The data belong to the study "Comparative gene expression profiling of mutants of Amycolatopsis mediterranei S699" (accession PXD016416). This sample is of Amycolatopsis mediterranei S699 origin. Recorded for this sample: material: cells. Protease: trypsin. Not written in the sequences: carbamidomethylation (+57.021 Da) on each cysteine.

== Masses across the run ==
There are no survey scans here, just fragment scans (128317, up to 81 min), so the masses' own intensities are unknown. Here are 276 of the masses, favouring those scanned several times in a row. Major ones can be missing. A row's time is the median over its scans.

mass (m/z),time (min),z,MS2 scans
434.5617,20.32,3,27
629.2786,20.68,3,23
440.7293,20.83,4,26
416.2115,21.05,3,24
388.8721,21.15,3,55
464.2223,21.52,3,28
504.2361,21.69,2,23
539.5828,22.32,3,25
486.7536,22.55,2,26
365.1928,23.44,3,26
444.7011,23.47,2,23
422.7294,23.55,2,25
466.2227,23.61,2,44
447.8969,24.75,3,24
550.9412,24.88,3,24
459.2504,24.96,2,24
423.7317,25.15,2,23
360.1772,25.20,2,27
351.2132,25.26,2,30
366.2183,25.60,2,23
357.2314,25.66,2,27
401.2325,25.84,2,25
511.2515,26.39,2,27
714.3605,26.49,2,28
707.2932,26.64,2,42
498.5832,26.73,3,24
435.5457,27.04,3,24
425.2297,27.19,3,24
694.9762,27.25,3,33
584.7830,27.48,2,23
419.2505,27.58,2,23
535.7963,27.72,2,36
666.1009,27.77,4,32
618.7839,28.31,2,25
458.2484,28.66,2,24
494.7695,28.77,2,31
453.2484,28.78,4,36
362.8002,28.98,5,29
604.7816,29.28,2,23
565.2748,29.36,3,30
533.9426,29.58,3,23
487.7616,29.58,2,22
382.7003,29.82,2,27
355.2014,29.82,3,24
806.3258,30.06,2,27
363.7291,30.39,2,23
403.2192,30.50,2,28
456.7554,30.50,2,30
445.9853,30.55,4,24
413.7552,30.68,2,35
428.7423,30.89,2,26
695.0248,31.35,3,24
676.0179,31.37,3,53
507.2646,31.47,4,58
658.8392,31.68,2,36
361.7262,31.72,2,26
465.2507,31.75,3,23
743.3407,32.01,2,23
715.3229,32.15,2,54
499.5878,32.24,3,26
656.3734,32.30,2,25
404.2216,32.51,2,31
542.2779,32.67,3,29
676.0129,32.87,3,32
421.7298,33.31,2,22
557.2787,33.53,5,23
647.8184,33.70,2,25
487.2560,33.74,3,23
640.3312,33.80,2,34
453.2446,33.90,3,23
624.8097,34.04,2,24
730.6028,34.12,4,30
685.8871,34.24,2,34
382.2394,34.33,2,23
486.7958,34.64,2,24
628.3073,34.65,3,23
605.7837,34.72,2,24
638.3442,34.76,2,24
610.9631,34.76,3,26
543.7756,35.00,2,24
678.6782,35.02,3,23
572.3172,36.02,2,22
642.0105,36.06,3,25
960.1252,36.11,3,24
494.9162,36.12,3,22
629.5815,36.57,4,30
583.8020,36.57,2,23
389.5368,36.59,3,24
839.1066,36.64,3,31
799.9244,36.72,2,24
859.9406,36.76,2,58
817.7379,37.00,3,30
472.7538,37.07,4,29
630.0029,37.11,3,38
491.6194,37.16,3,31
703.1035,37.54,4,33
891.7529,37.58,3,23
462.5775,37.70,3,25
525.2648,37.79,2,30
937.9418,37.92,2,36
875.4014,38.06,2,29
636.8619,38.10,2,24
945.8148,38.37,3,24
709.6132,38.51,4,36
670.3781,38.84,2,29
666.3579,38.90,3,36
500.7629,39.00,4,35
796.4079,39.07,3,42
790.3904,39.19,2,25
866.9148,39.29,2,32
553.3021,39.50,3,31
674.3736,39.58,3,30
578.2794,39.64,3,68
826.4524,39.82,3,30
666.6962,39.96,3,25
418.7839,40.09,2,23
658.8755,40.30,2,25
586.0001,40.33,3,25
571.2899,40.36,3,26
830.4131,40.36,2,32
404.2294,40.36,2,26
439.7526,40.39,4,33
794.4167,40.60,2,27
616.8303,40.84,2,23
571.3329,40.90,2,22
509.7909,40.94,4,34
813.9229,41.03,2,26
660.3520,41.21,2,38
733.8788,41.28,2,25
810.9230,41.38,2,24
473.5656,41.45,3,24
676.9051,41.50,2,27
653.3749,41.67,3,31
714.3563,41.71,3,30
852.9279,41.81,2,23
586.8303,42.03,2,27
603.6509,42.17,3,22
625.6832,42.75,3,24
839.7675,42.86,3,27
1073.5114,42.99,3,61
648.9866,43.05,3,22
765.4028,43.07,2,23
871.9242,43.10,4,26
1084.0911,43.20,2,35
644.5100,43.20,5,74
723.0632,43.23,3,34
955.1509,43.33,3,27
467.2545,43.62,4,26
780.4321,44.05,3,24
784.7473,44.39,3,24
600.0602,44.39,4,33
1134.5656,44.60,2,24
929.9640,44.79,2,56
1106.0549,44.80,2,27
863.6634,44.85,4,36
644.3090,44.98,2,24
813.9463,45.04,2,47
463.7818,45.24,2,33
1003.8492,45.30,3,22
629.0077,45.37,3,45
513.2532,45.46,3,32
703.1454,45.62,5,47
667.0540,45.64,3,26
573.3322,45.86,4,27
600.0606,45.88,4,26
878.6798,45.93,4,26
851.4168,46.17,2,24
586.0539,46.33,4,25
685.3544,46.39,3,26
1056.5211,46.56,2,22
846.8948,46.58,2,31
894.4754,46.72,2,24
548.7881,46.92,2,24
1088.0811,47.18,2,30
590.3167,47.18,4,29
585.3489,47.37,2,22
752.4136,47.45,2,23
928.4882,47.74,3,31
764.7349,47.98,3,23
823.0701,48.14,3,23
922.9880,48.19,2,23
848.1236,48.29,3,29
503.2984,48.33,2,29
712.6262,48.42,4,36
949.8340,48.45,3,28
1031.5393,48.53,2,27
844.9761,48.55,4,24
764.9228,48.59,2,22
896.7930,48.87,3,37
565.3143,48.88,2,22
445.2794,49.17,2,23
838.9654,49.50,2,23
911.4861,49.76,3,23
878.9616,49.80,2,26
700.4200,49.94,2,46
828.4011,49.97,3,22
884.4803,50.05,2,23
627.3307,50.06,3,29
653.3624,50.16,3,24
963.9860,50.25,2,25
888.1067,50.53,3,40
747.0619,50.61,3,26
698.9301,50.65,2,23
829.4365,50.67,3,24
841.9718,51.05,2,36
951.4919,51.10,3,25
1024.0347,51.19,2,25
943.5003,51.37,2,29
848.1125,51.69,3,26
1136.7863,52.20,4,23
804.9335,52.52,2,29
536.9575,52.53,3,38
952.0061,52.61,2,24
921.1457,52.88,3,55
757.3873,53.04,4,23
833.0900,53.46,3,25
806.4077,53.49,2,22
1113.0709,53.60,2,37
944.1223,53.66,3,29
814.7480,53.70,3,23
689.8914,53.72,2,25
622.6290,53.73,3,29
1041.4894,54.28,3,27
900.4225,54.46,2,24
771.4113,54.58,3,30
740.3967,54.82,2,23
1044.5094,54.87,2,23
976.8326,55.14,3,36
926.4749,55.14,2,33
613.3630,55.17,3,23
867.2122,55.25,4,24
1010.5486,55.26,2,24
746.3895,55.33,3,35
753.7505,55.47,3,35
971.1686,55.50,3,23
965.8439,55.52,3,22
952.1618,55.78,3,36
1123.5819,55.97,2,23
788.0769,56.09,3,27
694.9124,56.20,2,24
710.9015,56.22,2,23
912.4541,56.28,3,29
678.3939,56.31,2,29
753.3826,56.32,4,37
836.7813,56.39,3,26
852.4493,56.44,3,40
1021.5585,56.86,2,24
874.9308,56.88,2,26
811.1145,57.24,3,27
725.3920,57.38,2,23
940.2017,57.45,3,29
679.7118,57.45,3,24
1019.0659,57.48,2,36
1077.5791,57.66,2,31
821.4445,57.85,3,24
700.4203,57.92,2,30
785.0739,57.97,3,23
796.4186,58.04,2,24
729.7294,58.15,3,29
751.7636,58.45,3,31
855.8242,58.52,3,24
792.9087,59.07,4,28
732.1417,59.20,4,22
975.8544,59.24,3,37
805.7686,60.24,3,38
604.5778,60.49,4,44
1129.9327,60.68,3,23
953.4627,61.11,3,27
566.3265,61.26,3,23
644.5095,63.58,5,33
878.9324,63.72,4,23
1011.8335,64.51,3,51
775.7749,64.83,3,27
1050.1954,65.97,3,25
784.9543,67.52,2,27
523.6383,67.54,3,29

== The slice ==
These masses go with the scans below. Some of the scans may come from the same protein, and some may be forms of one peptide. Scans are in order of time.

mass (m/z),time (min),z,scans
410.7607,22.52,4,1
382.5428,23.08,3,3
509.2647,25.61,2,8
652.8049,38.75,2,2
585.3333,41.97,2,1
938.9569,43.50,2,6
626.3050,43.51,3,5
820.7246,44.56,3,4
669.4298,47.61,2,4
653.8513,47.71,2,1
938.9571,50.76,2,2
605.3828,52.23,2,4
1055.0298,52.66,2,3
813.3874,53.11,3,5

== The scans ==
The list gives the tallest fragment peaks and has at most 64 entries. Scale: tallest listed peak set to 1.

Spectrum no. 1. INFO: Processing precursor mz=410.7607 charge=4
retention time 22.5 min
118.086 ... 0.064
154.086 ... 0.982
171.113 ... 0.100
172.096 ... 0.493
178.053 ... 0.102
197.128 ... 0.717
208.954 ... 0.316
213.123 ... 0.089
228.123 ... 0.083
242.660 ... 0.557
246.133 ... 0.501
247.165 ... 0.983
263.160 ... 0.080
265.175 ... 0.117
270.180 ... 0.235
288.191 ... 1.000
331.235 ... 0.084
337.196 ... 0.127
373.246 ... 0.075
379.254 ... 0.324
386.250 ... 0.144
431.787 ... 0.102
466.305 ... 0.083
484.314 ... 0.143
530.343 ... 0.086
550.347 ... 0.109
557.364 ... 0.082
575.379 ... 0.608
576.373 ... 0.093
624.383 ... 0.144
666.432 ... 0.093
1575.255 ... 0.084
Best candidate: no confident match

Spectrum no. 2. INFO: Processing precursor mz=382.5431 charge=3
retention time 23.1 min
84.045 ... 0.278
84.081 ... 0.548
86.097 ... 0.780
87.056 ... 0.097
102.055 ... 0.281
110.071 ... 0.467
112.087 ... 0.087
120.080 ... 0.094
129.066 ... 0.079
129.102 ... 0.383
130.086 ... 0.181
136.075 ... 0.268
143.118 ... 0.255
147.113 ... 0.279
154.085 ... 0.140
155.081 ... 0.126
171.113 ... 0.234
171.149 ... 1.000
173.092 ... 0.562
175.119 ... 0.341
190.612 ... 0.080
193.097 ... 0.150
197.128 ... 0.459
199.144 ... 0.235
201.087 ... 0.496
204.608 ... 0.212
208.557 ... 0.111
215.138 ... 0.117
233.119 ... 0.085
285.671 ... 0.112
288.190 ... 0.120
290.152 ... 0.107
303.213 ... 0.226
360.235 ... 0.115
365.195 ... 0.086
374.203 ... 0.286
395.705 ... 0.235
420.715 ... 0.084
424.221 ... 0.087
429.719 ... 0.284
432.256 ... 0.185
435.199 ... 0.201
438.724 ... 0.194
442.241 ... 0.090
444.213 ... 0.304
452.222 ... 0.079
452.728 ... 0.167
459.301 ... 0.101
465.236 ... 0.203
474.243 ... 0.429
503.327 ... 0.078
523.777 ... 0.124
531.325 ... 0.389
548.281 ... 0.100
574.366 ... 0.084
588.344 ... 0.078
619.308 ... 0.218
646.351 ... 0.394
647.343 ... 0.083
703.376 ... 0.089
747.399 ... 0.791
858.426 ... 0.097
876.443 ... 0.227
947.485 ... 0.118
Best candidate: VVAETDVERK - almost certain
Protein: DUF1841 family protein (RAM_00900, A0A9R0NQC0)
Marked peaks: a2 (171.149) | y6 (747.399) | K-NH3 immonium (84.081) | y8 2+ (474.243) | y5 (646.351) | y4 (531.325) | y1-H2O (129.102) | y6 2+ (374.203) | y7-H2O 2+ (429.719) | E immonium (102.055) | y1 (147.113) | E-H2O immonium (84.045) | b2 (199.144) | y7 (876.443) | y2 (303.213) | y8-H2O 2+ (465.236) | y7 2+ (438.724) | y3 (432.256) | y1-NH3 (130.086) | y9 2+ (523.777) | y8 (947.485) | y7-H2O (858.426) | R-NH3 immonium (112.087) | y6-H2O 2+ (365.195)

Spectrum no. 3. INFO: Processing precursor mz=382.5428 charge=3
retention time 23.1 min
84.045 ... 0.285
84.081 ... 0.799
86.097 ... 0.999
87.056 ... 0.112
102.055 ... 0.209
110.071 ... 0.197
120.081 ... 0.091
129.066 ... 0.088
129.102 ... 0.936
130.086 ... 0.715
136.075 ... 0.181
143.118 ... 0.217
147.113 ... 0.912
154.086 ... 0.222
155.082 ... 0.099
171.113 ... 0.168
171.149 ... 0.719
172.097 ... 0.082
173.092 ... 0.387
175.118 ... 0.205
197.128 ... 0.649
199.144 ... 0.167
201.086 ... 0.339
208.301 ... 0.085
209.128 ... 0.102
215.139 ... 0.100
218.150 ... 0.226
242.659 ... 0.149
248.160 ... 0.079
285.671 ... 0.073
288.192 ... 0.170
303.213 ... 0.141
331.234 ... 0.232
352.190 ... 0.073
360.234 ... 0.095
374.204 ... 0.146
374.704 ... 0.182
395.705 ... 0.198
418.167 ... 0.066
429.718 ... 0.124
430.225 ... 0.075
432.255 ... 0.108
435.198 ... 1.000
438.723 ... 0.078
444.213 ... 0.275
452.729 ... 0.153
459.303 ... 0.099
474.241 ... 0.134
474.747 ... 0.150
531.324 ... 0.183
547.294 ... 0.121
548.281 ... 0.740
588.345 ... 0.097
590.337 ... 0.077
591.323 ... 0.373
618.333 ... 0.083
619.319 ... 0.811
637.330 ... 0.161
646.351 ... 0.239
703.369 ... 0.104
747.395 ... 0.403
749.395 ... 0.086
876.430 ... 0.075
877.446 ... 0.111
Same precursor as scan 2 and at about the same time. The peaks in common include scan 2's y3, y4, y5, y6, y6 2+, y7, y7 2+ and y8 2+.
Best candidate: VVAETDVERK - almost certain
Protein: DUF1841 family protein (RAM_00900, A0A9R0NQC0)
Marked peaks: y1-H2O (129.102) | y1 (147.113) | K-NH3 immonium (84.081) | a2 (171.149) | y1-NH3 (130.086) | y6 (747.395) | E-H2O immonium (84.045) | y5 (646.351) | E immonium (102.055) | y4 (531.324) | b2 (199.144) | y8 2+ iso1 (474.747) | y6 2+ (374.204) | y2 (303.213) | y8 2+ (474.241) | y7-H2O 2+ (429.718) | y3 (432.255) | y7 2+ (438.723) | y7 (876.430)

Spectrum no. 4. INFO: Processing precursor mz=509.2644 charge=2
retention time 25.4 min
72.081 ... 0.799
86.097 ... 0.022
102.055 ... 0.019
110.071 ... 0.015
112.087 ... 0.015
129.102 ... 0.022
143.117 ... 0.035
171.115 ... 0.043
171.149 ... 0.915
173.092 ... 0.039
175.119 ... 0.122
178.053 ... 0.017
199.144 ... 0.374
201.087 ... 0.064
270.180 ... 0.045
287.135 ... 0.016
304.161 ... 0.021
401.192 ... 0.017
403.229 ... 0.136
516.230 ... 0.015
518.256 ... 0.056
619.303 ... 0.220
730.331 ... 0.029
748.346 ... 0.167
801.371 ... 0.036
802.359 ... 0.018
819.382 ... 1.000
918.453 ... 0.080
Against scan 3, the neutral mass is about 128.09 Da lighter. Shared peaks include scan 3's b2. Moved by the same mass: that scan's y2 to 175.119 (y1 here), y3 to 304.161 (y2 here), y4 to 403.229 (y3 here), y5 to 518.256 (y4 here), y6 to 619.303 (y5 here).
Best candidate: VVAETDVER - almost certain
Protein: DUF1841 family protein (RAM_00900, A0A9R0NQC0)
Marked peaks: y7 (819.382) | a2 (171.149) | V immonium (72.081) | b2 (199.144) | y5 (619.303) | y6 (748.346) | y3 (403.229) | y1 (175.119) | y8 (918.453) | internal AE (201.087) | y4 (518.256) | b3 (270.180) | internal AE-CO (173.092) | y7-H2O (801.371) | y6-H2O (730.331) | y2 (304.161) | E immonium (102.055) | y7-NH3 (802.359) | y7-H2O 2+ (401.192) | y2-NH3 (287.135) | R-NH3 immonium (112.087)

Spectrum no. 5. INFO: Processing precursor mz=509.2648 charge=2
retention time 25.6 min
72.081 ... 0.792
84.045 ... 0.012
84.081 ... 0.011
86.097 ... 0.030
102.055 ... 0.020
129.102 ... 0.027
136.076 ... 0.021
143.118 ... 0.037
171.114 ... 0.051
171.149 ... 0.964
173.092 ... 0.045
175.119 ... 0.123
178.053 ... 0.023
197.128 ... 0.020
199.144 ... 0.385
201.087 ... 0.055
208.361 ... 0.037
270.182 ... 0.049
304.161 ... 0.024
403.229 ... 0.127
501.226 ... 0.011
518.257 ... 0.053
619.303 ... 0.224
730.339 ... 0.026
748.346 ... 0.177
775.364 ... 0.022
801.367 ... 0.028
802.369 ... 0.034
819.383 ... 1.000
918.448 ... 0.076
Same precursor as scan 4 and at about the same time. Shared peaks include scan 4's y1, y2, y3, y4, y5, y6, y7 and y8.
Best candidate: VVAETDVER - almost certain
Protein: DUF1841 family protein (RAM_00900, A0A9R0NQC0)
Marked peaks: y7 (819.383) | a2 (171.149) | V immonium (72.081) | b2 (199.144) | y5 (619.303) | y6 (748.346) | y3 (403.229) | y1 (175.119) | y8 (918.448) | internal AE (201.087) | y4 (518.257) | internal VA (171.114) | b3 (270.182) | internal AE-CO (173.092) | internal VA-CO (143.118) | y7-H2O (801.367) | y6-H2O (730.339) | y2 (304.161) | E immonium (102.055) | E-H2O immonium (84.045) | y4-NH3 (501.226)

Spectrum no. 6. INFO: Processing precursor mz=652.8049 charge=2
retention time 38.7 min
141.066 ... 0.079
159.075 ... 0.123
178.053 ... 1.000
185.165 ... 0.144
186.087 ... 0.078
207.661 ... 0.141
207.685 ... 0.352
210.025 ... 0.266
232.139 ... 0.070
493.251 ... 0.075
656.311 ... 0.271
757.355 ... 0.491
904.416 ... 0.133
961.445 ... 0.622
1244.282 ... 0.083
Best candidate: GTGQGFTYNFGR - almost certain
Protein: Major facilitator transporter (RAM_43040, A0A9R0P6D7)
Marked peaks: y8 (961.445) | y6 (757.355) | y5 (656.311) | y7 (904.416) | b2 (159.075) | b2-H2O (141.066) | internal GQ (186.087) | y4 (493.251) | y2 (232.139)

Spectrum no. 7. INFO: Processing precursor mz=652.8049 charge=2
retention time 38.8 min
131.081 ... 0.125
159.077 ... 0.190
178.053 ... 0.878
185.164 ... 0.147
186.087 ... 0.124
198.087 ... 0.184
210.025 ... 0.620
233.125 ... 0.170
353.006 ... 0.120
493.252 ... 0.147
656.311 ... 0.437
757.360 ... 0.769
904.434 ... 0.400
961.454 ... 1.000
Same precursor as scan 6 and at about the same time. Shared peaks include that scan's b2, y4, y5, y6, y7 and y8.
Best candidate: GTGQGFTYNFGR - almost certain
Protein: Major facilitator transporter (RAM_43040, A0A9R0P6D7)
Marked peaks: y8 (961.454) | y6 (757.360) | y5 (656.311) | y7 (904.434) | b2 (159.077) | b3-H2O (198.087) | y4 (493.252) | a2 (131.081) | internal GQ (186.087)

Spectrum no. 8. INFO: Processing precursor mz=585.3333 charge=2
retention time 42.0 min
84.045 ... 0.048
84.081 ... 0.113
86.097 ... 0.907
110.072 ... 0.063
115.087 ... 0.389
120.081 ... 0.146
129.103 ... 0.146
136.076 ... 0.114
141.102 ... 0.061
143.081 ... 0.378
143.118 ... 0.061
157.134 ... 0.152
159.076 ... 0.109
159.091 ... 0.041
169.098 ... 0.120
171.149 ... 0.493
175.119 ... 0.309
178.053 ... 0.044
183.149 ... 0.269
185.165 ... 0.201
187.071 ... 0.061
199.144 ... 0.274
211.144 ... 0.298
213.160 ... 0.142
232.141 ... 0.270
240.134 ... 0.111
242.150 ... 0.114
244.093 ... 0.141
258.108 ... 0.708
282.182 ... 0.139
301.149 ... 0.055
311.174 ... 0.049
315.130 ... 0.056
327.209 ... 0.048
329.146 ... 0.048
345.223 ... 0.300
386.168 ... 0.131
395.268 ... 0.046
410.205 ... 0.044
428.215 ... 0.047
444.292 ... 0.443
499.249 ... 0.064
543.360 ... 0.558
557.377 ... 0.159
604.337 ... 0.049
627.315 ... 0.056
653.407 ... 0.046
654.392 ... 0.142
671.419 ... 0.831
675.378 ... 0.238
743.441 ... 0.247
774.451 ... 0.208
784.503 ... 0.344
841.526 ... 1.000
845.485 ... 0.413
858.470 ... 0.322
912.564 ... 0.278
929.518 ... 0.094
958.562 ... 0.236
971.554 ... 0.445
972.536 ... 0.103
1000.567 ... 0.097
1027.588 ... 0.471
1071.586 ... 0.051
Best candidate: AADAGLQVVLGR - almost certain
Protein: DUF1841 family protein (RAM_00900, A0A9R0NQC0)
Marked peaks: y8 (841.526) | L/I immonium (86.097) | y6 (671.419) | b3 (258.108) | y5 (543.360) | internal VV-CO (171.149) | y10 (1027.588) | y4 (444.292) | a2 (115.087) | b2 (143.081) | y7 (784.503) | y1 (175.119) | y3 (345.223) | y9 (912.564) | internal VV (199.144) | y2 (232.141) | internal VL-CO (185.165) | y6-NH3 (654.392) | internal VL (213.160) | internal DAG (244.093) | b5 (386.168) | internal LQ (242.150) | internal AD-CO (159.076) | b6 (499.249) | internal AD (187.071) | b7 (627.315) | internal ADAG (315.130) | a4 (301.149) | Q-NH3 immonium (84.045) | b4 (329.146)
Another precursor seems to contribute: LPIAVATNLTR, charge 2, m/z 584.86; its peaks: b2 (211.144) | b4 (395.268) | y5 (604.337) | y6 (675.378) | y7 (774.451) | y8 (845.485) | y9 (958.562)

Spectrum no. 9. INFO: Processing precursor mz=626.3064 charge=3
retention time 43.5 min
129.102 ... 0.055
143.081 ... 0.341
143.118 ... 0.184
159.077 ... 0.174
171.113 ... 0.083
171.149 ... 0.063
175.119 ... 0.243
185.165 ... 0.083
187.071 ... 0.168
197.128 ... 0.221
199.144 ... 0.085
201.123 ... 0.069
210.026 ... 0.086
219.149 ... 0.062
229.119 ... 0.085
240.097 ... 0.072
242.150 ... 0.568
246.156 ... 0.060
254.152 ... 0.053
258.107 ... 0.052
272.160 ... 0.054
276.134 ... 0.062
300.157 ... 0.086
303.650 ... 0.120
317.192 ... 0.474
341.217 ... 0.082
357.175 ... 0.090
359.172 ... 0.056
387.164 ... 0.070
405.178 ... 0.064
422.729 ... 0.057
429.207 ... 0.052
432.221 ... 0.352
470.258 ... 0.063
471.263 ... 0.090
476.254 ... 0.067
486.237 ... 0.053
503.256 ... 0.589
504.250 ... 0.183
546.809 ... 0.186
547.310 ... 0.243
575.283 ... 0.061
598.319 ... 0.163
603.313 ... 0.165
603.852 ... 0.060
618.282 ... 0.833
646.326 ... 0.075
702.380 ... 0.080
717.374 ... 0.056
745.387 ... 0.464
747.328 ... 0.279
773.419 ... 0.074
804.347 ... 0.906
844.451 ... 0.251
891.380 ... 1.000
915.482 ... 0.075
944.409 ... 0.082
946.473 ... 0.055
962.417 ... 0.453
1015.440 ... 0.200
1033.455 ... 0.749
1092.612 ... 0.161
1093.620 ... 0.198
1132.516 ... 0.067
Best candidate: AAVVEQFVAASGEDADAAR - almost certain
Protein: DUF1841 family protein (RAM_00900, A0A9R0NQC0)
Marked peaks: y9 (891.380) | y8 (804.347) | y6 (618.282) | y11 (1033.455) | y5 (503.256) | b3 (242.150) | y3 (317.192) | b7 (745.387) | y10 (962.417) | y4 (432.221) | b2 (143.081) | y7 (747.328) | b8 (844.451) | y1 (175.119) | y11-H2O (1015.440) | internal AV-CO (143.118) | internal AS (159.077) | internal GE (187.071) | b6 (598.319) | internal VEQ (357.175) | internal VV (199.144) | internal VE (229.119) | internal AV (171.113) | b4 (341.217) | y10-H2O (944.409) | b9 (915.482) | internal EQ-H2O (240.097) | internal EQF-H2O (387.164) | internal VE-CO (201.123) | y12 (1132.516) | internal EQF (405.178) | b5 (470.258) | internal VV-CO (171.149) | internal QF (276.134) | y2 (246.156) | y5-NH3 (486.237) | internal EQ (258.107)

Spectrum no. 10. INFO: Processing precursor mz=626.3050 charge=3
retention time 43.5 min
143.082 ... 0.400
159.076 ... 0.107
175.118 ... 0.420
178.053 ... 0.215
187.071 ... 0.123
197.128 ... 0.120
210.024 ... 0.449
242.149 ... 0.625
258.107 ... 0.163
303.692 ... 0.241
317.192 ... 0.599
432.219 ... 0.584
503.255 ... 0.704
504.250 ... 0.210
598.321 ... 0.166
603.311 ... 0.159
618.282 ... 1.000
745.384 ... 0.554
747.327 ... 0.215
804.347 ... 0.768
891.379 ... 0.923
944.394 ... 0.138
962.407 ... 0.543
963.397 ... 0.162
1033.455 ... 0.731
Same precursor as scan 9 and at about the same time. Recurring here: scan 9's y4, y5, y6, y7, y8, y9, y10 and y11.
Best candidate: AAVVEQFVAASGEDADAAR - almost certain
Protein: DUF1841 family protein (RAM_00900, A0A9R0NQC0)
Marked peaks: y6 (618.282) | y9 (891.379) | y8 (804.347) | y11 (1033.455) | y5 (503.255) | b3 (242.149) | y3 (317.192) | y4 (432.219) | b7 (745.384) | y10 (962.407) | y1 (175.118) | b2 (143.082) | y7 (747.327) | b6 (598.321) | internal EQ (258.107) | y10-H2O (944.394) | internal GE (187.071) | internal AS (159.076)

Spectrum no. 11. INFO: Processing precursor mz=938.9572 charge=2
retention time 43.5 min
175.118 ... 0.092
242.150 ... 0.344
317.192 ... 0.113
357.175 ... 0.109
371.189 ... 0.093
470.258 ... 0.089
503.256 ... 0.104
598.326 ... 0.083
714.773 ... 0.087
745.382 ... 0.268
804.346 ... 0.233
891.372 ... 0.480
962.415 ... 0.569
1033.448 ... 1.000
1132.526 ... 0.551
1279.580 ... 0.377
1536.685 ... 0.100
Same neutral mass as scan 9, at another charge and at about the same time. Recurring here: that scan's y1, y3, y5, y8, y9, y10, y11 and y12.
Best candidate: AAVVEQFVAASGEDADAAR - almost certain
Protein: DUF1841 family protein (RAM_00900, A0A9R0NQC0)
Marked peaks: y11 (1033.448) | y10 (962.415) | y12 (1132.526) | y9 (891.372) | y13 (1279.580) | b3 (242.150) | b7 (745.382) | y8 (804.346) | y3 (317.192) | internal VEQ (357.175) | y5 (503.256) | y15 (1536.685) | y1 (175.118) | b5 (470.258) | b6 (598.326)

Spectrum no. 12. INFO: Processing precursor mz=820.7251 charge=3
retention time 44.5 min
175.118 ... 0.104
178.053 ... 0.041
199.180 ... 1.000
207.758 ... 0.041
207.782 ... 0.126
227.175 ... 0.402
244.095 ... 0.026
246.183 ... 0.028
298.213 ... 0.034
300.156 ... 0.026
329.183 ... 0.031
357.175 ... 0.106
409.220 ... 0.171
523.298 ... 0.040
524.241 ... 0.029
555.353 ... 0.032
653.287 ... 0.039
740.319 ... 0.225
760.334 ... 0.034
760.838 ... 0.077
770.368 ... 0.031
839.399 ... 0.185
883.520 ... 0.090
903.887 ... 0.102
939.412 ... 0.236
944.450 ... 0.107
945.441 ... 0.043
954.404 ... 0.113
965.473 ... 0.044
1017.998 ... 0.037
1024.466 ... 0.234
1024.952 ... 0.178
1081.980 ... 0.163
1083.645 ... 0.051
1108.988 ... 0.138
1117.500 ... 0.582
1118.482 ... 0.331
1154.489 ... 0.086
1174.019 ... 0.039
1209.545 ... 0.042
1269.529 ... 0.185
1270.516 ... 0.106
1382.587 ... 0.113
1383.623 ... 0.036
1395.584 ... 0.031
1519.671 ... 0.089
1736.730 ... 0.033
Best candidate: LIADGLAATDHLDEADVSEDYAR - almost certain
Protein: DUF1841 family protein (RAM_00900, A0A9R0NQC0)
Marked peaks: a2 (199.180) | y21 2+ (1117.500) | b2 (227.175) | y17 2+ (939.412) | y19 2+ (1024.466) | y6 (740.319) | y7 (839.399) | y11 (1269.529) | y3 (409.220) | y20 2+ (1081.980) | y21-NH3 2+ (1108.988) | y12 (1382.587) | y8 (954.404) | internal IADG (357.175) | y1 (175.118) | y16 2+ (903.887) | y13 (1519.671) | y10 (1154.489) | y22 2+ (1174.019) | y5 (653.287) | b3 (298.213) | y13 2+ (760.334) | y4 (524.241) | internal IAD (300.156)

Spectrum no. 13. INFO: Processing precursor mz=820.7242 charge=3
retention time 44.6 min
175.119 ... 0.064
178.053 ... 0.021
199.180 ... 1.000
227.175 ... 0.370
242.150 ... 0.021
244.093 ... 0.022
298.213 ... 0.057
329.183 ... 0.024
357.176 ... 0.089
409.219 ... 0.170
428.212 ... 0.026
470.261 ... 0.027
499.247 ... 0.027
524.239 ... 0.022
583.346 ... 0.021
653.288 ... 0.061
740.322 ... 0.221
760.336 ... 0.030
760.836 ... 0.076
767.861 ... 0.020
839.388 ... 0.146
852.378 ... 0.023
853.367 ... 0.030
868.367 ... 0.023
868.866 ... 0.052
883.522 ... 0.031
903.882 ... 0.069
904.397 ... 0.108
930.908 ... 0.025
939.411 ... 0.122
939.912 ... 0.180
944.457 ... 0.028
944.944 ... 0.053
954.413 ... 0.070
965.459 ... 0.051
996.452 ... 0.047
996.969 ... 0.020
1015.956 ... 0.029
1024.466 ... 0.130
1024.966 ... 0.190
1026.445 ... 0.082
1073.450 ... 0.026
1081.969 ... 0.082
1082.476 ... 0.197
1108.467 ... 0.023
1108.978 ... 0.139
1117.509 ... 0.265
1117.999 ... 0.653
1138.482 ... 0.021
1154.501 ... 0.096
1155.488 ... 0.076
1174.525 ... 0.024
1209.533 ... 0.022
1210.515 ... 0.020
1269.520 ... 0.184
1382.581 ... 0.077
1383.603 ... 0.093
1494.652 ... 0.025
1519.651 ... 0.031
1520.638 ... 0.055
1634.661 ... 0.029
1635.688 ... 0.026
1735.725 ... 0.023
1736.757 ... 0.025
Same precursor as scan 12 and at about the same time. The peaks in common include that scan's y12, y13, y13 2+, y16 2+, y17 2+, y19 2+, y20 2+ and y21 2+.
Best candidate: LIADGLAATDHLDEADVSEDYAR - almost certain
Protein: DUF1841 family protein (RAM_00900, A0A9R0NQC0)
Marked peaks: a2 (199.180) | b2 (227.175) | y21 2+ (1117.509) | y6 (740.322) | y20 2+ iso1 (1082.476) | y19 2+ iso1 (1024.966) | y11 (1269.520) | y17 2+ iso1 (939.912) | y3 (409.219) | y7 (839.388) | y21-NH3 2+ (1108.978) | y19 2+ (1024.466) | y17 2+ (939.411) | y10 (1154.501) | internal IADG (357.176) | y20 2+ (1081.969) | y12 (1382.581) | y8 (954.413) | y16 2+ (903.882) | y1 (175.119) | y5 (653.288) | b3 (298.213) | y13 (1519.651) | y13 2+ (760.336) | y14 (1634.661) | y19-NH3 2+ (1015.956) | b5 (470.261) | y20-NH3 2+ (1073.450) | y17-NH3 2+ (930.908) | y15 2+ (868.367) | y15 (1735.725) | internal ADG (244.093) | y4 (524.239) | b6 (583.346) | internal GLA (242.150)

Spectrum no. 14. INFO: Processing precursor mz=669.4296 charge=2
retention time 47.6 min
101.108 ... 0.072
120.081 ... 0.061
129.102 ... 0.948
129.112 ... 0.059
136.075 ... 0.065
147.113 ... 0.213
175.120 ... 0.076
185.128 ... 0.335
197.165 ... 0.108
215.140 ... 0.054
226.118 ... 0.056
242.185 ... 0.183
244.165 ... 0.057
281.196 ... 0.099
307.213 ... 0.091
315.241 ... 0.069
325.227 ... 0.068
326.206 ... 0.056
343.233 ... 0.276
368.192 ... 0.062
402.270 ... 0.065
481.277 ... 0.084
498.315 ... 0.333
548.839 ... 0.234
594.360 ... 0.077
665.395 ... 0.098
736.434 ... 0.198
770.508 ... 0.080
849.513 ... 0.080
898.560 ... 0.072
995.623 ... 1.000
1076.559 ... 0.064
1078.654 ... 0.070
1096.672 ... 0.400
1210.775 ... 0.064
Best candidate: KITPGAAALLAALK - almost certain
Protein: DUF1841 family protein (RAM_00900, A0A9R0NQC0)
Marked peaks: y11 (995.623) | y1-H2O (129.102) | y12 (1096.672) | internal AL (185.128) | y11 2+ (498.315) | b3 (343.233) | y12 2+ (548.839) | y1 (147.113) | b2 (242.185) | internal PGAAAL (481.277) | y8 (770.508) | y10 (898.560) | a1 (101.108) | b12 (1078.654) | a3 (315.241) | b3-H2O (325.227) | y4 (402.270) | internal PGAAA (368.192) | b3-NH3 (326.206) | internal PGA (226.118) | internal IT (215.140)

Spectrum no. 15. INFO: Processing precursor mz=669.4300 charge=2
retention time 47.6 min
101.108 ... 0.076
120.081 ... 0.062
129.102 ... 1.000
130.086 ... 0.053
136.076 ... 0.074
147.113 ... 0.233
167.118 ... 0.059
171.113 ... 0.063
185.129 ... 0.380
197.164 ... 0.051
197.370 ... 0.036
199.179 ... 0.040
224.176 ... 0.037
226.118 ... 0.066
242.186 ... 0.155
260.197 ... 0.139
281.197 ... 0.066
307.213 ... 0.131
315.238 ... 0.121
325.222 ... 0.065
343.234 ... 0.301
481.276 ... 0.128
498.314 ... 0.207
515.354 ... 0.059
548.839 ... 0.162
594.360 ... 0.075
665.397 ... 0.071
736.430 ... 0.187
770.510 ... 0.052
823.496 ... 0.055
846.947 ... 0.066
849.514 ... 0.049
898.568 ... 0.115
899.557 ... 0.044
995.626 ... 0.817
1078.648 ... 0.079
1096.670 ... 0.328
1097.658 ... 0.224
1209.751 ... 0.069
The same precursor as scan 14 and at about the same time. Shared peaks include scan 14's b12, y1, y8, y10, y11, y11 2+, y12 and y12 2+.
Best candidate: KITPGAAALLAALK - almost certain
Protein: DUF1841 family protein (RAM_00900, A0A9R0NQC0)
Marked peaks: y1-H2O (129.102) | y11 (995.626) | internal AL (185.129) | y12 (1096.670) | b3 (343.234) | y1 (147.113) | y11 2+ (498.314) | y12 2+ (548.839) | b2 (242.186) | y2 (260.197) | internal PGAAAL (481.276) | a3 (315.238) | y10 (898.568) | b12 (1078.648) | a1 (101.108) | y13 (1209.751) | internal PGA (226.118) | b3-H2O (325.222) | y5 (515.354) | b9 (823.496) | y1-NH3 (130.086) | y8 (770.510) | b2-H2O (224.176)

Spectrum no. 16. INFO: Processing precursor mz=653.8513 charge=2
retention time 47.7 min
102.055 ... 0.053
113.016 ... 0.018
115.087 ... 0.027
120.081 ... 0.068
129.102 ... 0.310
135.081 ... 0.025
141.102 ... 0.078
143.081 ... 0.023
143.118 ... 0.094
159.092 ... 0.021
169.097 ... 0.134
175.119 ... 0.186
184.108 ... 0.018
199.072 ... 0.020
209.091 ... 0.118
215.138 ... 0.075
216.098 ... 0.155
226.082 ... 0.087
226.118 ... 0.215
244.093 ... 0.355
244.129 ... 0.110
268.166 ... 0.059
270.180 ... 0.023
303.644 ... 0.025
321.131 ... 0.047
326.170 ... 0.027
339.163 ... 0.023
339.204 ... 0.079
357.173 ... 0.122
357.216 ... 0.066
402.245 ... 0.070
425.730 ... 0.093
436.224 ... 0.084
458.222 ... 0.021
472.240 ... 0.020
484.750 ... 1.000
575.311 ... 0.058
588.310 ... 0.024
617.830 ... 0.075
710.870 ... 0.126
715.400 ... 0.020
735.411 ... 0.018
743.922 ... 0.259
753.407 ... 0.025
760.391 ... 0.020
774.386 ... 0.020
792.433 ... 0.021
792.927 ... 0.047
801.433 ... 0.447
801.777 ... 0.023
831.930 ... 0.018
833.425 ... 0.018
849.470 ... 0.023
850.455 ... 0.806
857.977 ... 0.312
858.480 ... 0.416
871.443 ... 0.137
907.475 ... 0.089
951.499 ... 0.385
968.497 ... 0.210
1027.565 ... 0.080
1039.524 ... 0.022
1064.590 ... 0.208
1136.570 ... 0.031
Best candidate: GIPAPPWADGLGR - almost certain
Protein: DUF1841 family protein (RAM_00900, A0A9R0NQC0)
Marked peaks: y9 2+ (484.750) | y9 (968.497) | y1 (175.119) | y8 (871.443) | a2 (143.118) | y8 2+ (436.224) | b4 (339.204) | y4 (402.245) | b3 (268.166) | y11 (1136.570) | y6 (588.310) | y10 (1039.524) | W immonium (159.092) | y7 (774.386)
Another precursor seems to contribute: NEITPGNFIFR, charge 2, m/z 654.34; its peaks: b2 (244.093) | b4 (458.222) | y6 (753.407) | y7 (850.455) | y8 (951.499) | y9 (1064.590)

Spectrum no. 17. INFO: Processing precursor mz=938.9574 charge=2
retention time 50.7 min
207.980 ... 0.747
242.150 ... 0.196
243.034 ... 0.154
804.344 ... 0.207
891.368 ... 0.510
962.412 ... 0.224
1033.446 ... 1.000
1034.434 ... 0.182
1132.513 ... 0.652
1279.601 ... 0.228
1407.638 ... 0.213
Same precursor as scan 11, but 7 min later. Shared peaks include scan 11's b3, y8, y9, y10, y11 and y12.
Best candidate: AAVVEQFVAASGEDADAAR - highly likely
Protein: DUF1841 family protein (RAM_00900, A0A9R0NQC0)
Marked peaks: y11 (1033.446) | y12 (1132.513) | y9 (891.368) | y10 (962.412) | y14 (1407.638) | y8 (804.344) | b3 (242.150)

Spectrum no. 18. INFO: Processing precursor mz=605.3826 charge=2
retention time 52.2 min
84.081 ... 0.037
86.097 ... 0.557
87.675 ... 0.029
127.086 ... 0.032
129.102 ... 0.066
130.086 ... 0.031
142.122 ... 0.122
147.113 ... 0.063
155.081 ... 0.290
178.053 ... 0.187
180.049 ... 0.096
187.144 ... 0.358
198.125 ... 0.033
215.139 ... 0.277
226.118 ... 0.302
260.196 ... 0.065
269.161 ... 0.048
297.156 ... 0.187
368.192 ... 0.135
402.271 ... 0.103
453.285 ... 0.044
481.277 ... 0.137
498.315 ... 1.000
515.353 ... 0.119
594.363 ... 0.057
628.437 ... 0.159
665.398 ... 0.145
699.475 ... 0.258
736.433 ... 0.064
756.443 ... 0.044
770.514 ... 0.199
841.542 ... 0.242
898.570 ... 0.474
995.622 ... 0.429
Relative to scan 14, this peptide measures about 128.09 Da lighter. Shared peaks include scan 14's y1, y4, y8, y10, y11 and y11 2+. Moved by the same mass: that scan's b3 to 215.139 (b2 here).
Best candidate: ITPGAAALLAALK - almost certain
Protein: DUF1841 family protein (RAM_00900, A0A9R0NQC0)
Marked peaks: y11 2+ (498.315) | L/I immonium (86.097) | y10 (898.570) | y11 (995.622) | a2 (187.144) | internal PGA (226.118) | internal PG (155.081) | b2 (215.139) | y7 (699.475) | y9 (841.542) | y8 (770.514) | internal PGAA (297.156) | y6 (628.437) | internal PGAAAL (481.277) | internal PGAAA (368.192) | y5 (515.353) | y4 (402.271) | y1-H2O (129.102) | y2 (260.196) | y1 (147.113) | K-NH3 immonium (84.081) | internal PG-CO (127.086) | y1-NH3 (130.086)

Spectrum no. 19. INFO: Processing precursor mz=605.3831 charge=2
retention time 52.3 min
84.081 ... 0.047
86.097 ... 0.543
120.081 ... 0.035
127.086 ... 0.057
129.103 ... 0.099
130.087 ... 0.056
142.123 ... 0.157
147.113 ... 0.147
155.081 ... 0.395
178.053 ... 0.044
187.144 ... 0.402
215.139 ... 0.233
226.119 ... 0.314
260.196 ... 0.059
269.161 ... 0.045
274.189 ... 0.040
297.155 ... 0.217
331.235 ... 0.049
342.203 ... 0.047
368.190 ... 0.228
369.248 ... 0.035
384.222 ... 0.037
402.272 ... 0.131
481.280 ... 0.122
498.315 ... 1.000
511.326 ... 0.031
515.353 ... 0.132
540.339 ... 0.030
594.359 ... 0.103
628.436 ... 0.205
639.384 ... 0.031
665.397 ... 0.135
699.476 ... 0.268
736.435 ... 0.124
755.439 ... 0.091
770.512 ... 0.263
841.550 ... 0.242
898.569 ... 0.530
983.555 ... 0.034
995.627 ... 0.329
The same precursor as scan 18 and at about the same time. Recurring here: scan 18's y5, y6, y7, y8, y9, y10, y11 and y11 2+.
Best candidate: ITPGAAALLAALK - almost certain
Protein: DUF1841 family protein (RAM_00900, A0A9R0NQC0)
Marked peaks: y11 2+ (498.315) | L/I immonium (86.097) | y10 (898.569) | a2 (187.144) | internal PG (155.081) | y11 (995.627) | internal PGA (226.119) | y7 (699.476) | y8 (770.512) | y9 (841.550) | b2 (215.139) | internal PGAAA (368.190) | internal PGAA (297.155) | y6 (628.436) | y1 (147.113) | y5 (515.353) | y4 (402.272) | internal PGAAAL (481.280) | y1-H2O (129.103) | y2 (260.196) | internal PG-CO (127.086) | y1-NH3 (130.087) | y3 (331.235) | K-NH3 immonium (84.081) | internal AALL (369.248)

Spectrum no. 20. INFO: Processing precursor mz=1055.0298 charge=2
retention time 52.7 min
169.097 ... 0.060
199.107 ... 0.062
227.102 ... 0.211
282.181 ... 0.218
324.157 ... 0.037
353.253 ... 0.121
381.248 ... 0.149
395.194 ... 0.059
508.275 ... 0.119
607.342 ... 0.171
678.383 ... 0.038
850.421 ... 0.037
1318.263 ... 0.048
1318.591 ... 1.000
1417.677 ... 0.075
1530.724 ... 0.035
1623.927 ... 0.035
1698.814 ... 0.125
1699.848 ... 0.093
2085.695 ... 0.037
Best candidate: ALPEPALVPEVAEWSDTER - highly likely
Protein: DUF1841 family protein (RAM_00900, A0A9R0NQC0)
Marked peaks: y11 (1318.591) | b3 (282.181) | internal PE (227.102) | internal PEPALV (607.342) | internal PALV (381.248) | y15 (1698.814) | b5 (508.275) | y12 (1417.677) | internal PE-CO (199.107) | internal PA (169.097) | internal PEPA (395.194) | internal PEP (324.157) | y13 (1530.724)

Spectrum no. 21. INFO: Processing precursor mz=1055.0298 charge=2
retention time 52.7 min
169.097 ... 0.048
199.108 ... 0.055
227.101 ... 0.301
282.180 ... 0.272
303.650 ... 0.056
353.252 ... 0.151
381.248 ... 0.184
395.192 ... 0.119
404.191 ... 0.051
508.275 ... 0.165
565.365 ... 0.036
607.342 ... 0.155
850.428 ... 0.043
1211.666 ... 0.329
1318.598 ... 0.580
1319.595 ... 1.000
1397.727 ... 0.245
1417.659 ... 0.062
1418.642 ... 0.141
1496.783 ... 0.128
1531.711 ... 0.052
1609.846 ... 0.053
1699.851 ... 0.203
The same precursor as scan 20 and at about the same time. Recurring here: that scan's b3, b5, y11 and y12.
Best candidate: ALPEPALVPEVAEWSDTER - about even
Protein: DUF1841 family protein (RAM_00900, A0A9R0NQC0), if the peptide is right
Marked peaks: y11 (1318.598) | b3 (282.180) | internal PALV (381.248) | b5 (508.275) | internal PEPALV (607.342) | internal PEPA (395.192) | y12 (1417.659)

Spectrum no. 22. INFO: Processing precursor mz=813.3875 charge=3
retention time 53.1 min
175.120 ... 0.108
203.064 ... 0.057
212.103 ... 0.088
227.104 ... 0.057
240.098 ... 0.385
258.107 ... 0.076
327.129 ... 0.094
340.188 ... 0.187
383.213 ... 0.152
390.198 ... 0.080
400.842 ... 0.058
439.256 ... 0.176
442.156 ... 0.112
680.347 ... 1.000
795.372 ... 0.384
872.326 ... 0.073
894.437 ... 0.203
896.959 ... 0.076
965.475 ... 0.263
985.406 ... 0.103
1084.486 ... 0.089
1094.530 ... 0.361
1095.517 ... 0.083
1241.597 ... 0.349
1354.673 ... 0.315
Best candidate: EQSDADPELVLFEAVDPAEAHR - almost certain
Protein: DUF1841 family protein (RAM_00900, A0A9R0NQC0)
Marked peaks: y6 (680.347) | b2-H2O (240.098) | y7 (795.372) | y10 (1094.530) | y11 (1241.597) | y12 (1354.673) | y9 (965.475) | y8 (894.437) | internal PEL (340.188) | internal PELV (439.256) | y3 (383.213) | b4-H2O (442.156) | y1 (175.120) | b9 (985.406) | b3-H2O (327.129) | b10 (1084.486) | b2 (258.107) | y16 2+ (896.959) | b8 (872.326) | internal PE (227.104) | internal SD (203.064)

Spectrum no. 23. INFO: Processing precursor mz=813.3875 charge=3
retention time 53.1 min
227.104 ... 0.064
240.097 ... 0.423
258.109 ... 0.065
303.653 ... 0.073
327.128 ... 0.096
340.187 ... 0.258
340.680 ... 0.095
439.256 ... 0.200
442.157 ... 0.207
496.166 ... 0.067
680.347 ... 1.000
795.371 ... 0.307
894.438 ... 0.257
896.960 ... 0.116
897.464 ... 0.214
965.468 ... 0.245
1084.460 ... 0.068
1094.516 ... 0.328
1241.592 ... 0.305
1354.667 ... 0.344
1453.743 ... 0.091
Same precursor as scan 22 and at about the same time. Recurring here: that scan's y6, y7, y8, y9, y10, y11, y12 and y16 2+.
Best candidate: EQSDADPELVLFEAVDPAEAHR - highly likely
Protein: DUF1841 family protein (RAM_00900, A0A9R0NQC0)
Marked peaks: y6 (680.347) | b2-H2O (240.097) | y12 (1354.667) | y10 (1094.516) | y7 (795.371) | y11 (1241.592) | internal PEL (340.187) | y8 (894.438) | y9 (965.468) | y16 2+ iso1 (897.464) | b4-H2O (442.157) | internal PELV (439.256) | y16 2+ (896.960) | b3-H2O (327.128) | y6 2+ (340.680) | y13 (1453.743) | b10 (1084.460) | b2 (258.109) | internal PE (227.104)

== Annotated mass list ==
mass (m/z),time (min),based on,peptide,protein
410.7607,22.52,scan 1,no label,-
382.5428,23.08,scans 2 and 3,VVAETDVERK,DUF1841 family protein (A0A9R0NQC0)
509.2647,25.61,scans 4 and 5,VVAETDVER,DUF1841 family protein (A0A9R0NQC0)
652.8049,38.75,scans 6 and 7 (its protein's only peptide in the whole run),GTGQGFTYNFGR,Major facilitator transporter (A0A9R0P6D7) (rests on one peptide)
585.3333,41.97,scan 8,AADAGLQVVLGR,DUF1841 family protein (A0A9R0NQC0)
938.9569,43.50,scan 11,AAVVEQFVAASGEDADAAR,DUF1841 family protein (A0A9R0NQC0)
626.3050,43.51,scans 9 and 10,AAVVEQFVAASGEDADAAR,DUF1841 family protein (A0A9R0NQC0)
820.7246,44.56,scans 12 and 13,LIADGLAATDHLDEADVSEDYAR,DUF1841 family protein (A0A9R0NQC0)
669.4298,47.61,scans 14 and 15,KITPGAAALLAALK,DUF1841 family protein (A0A9R0NQC0)
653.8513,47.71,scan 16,GIPAPPWADGLGR,DUF1841 family protein (A0A9R0NQC0)
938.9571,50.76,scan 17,AAVVEQFVAASGEDADAAR,DUF1841 family protein (A0A9R0NQC0)
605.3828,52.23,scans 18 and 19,ITPGAAALLAALK,DUF1841 family protein (A0A9R0NQC0)
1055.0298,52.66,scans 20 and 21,ALPEPALVPEVAEWSDTER,DUF1841 family protein (A0A9R0NQC0)
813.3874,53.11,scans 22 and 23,EQSDADPELVLFEAVDPAEAHR,DUF1841 family protein (A0A9R0NQC0)

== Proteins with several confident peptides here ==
- Scans 2, 3, 4, 5, 8, 9, 10, 11, 12, 13, 14, 15, 16, 17, 18, 19, 20, 22 and 23: 10 peptides of DUF1841 family protein (RAM_00900, A0A9R0NQC0). These scans cover residues 76-124, 186-230 and 241-278 of its 502 residues. Scan 21 may belong here too.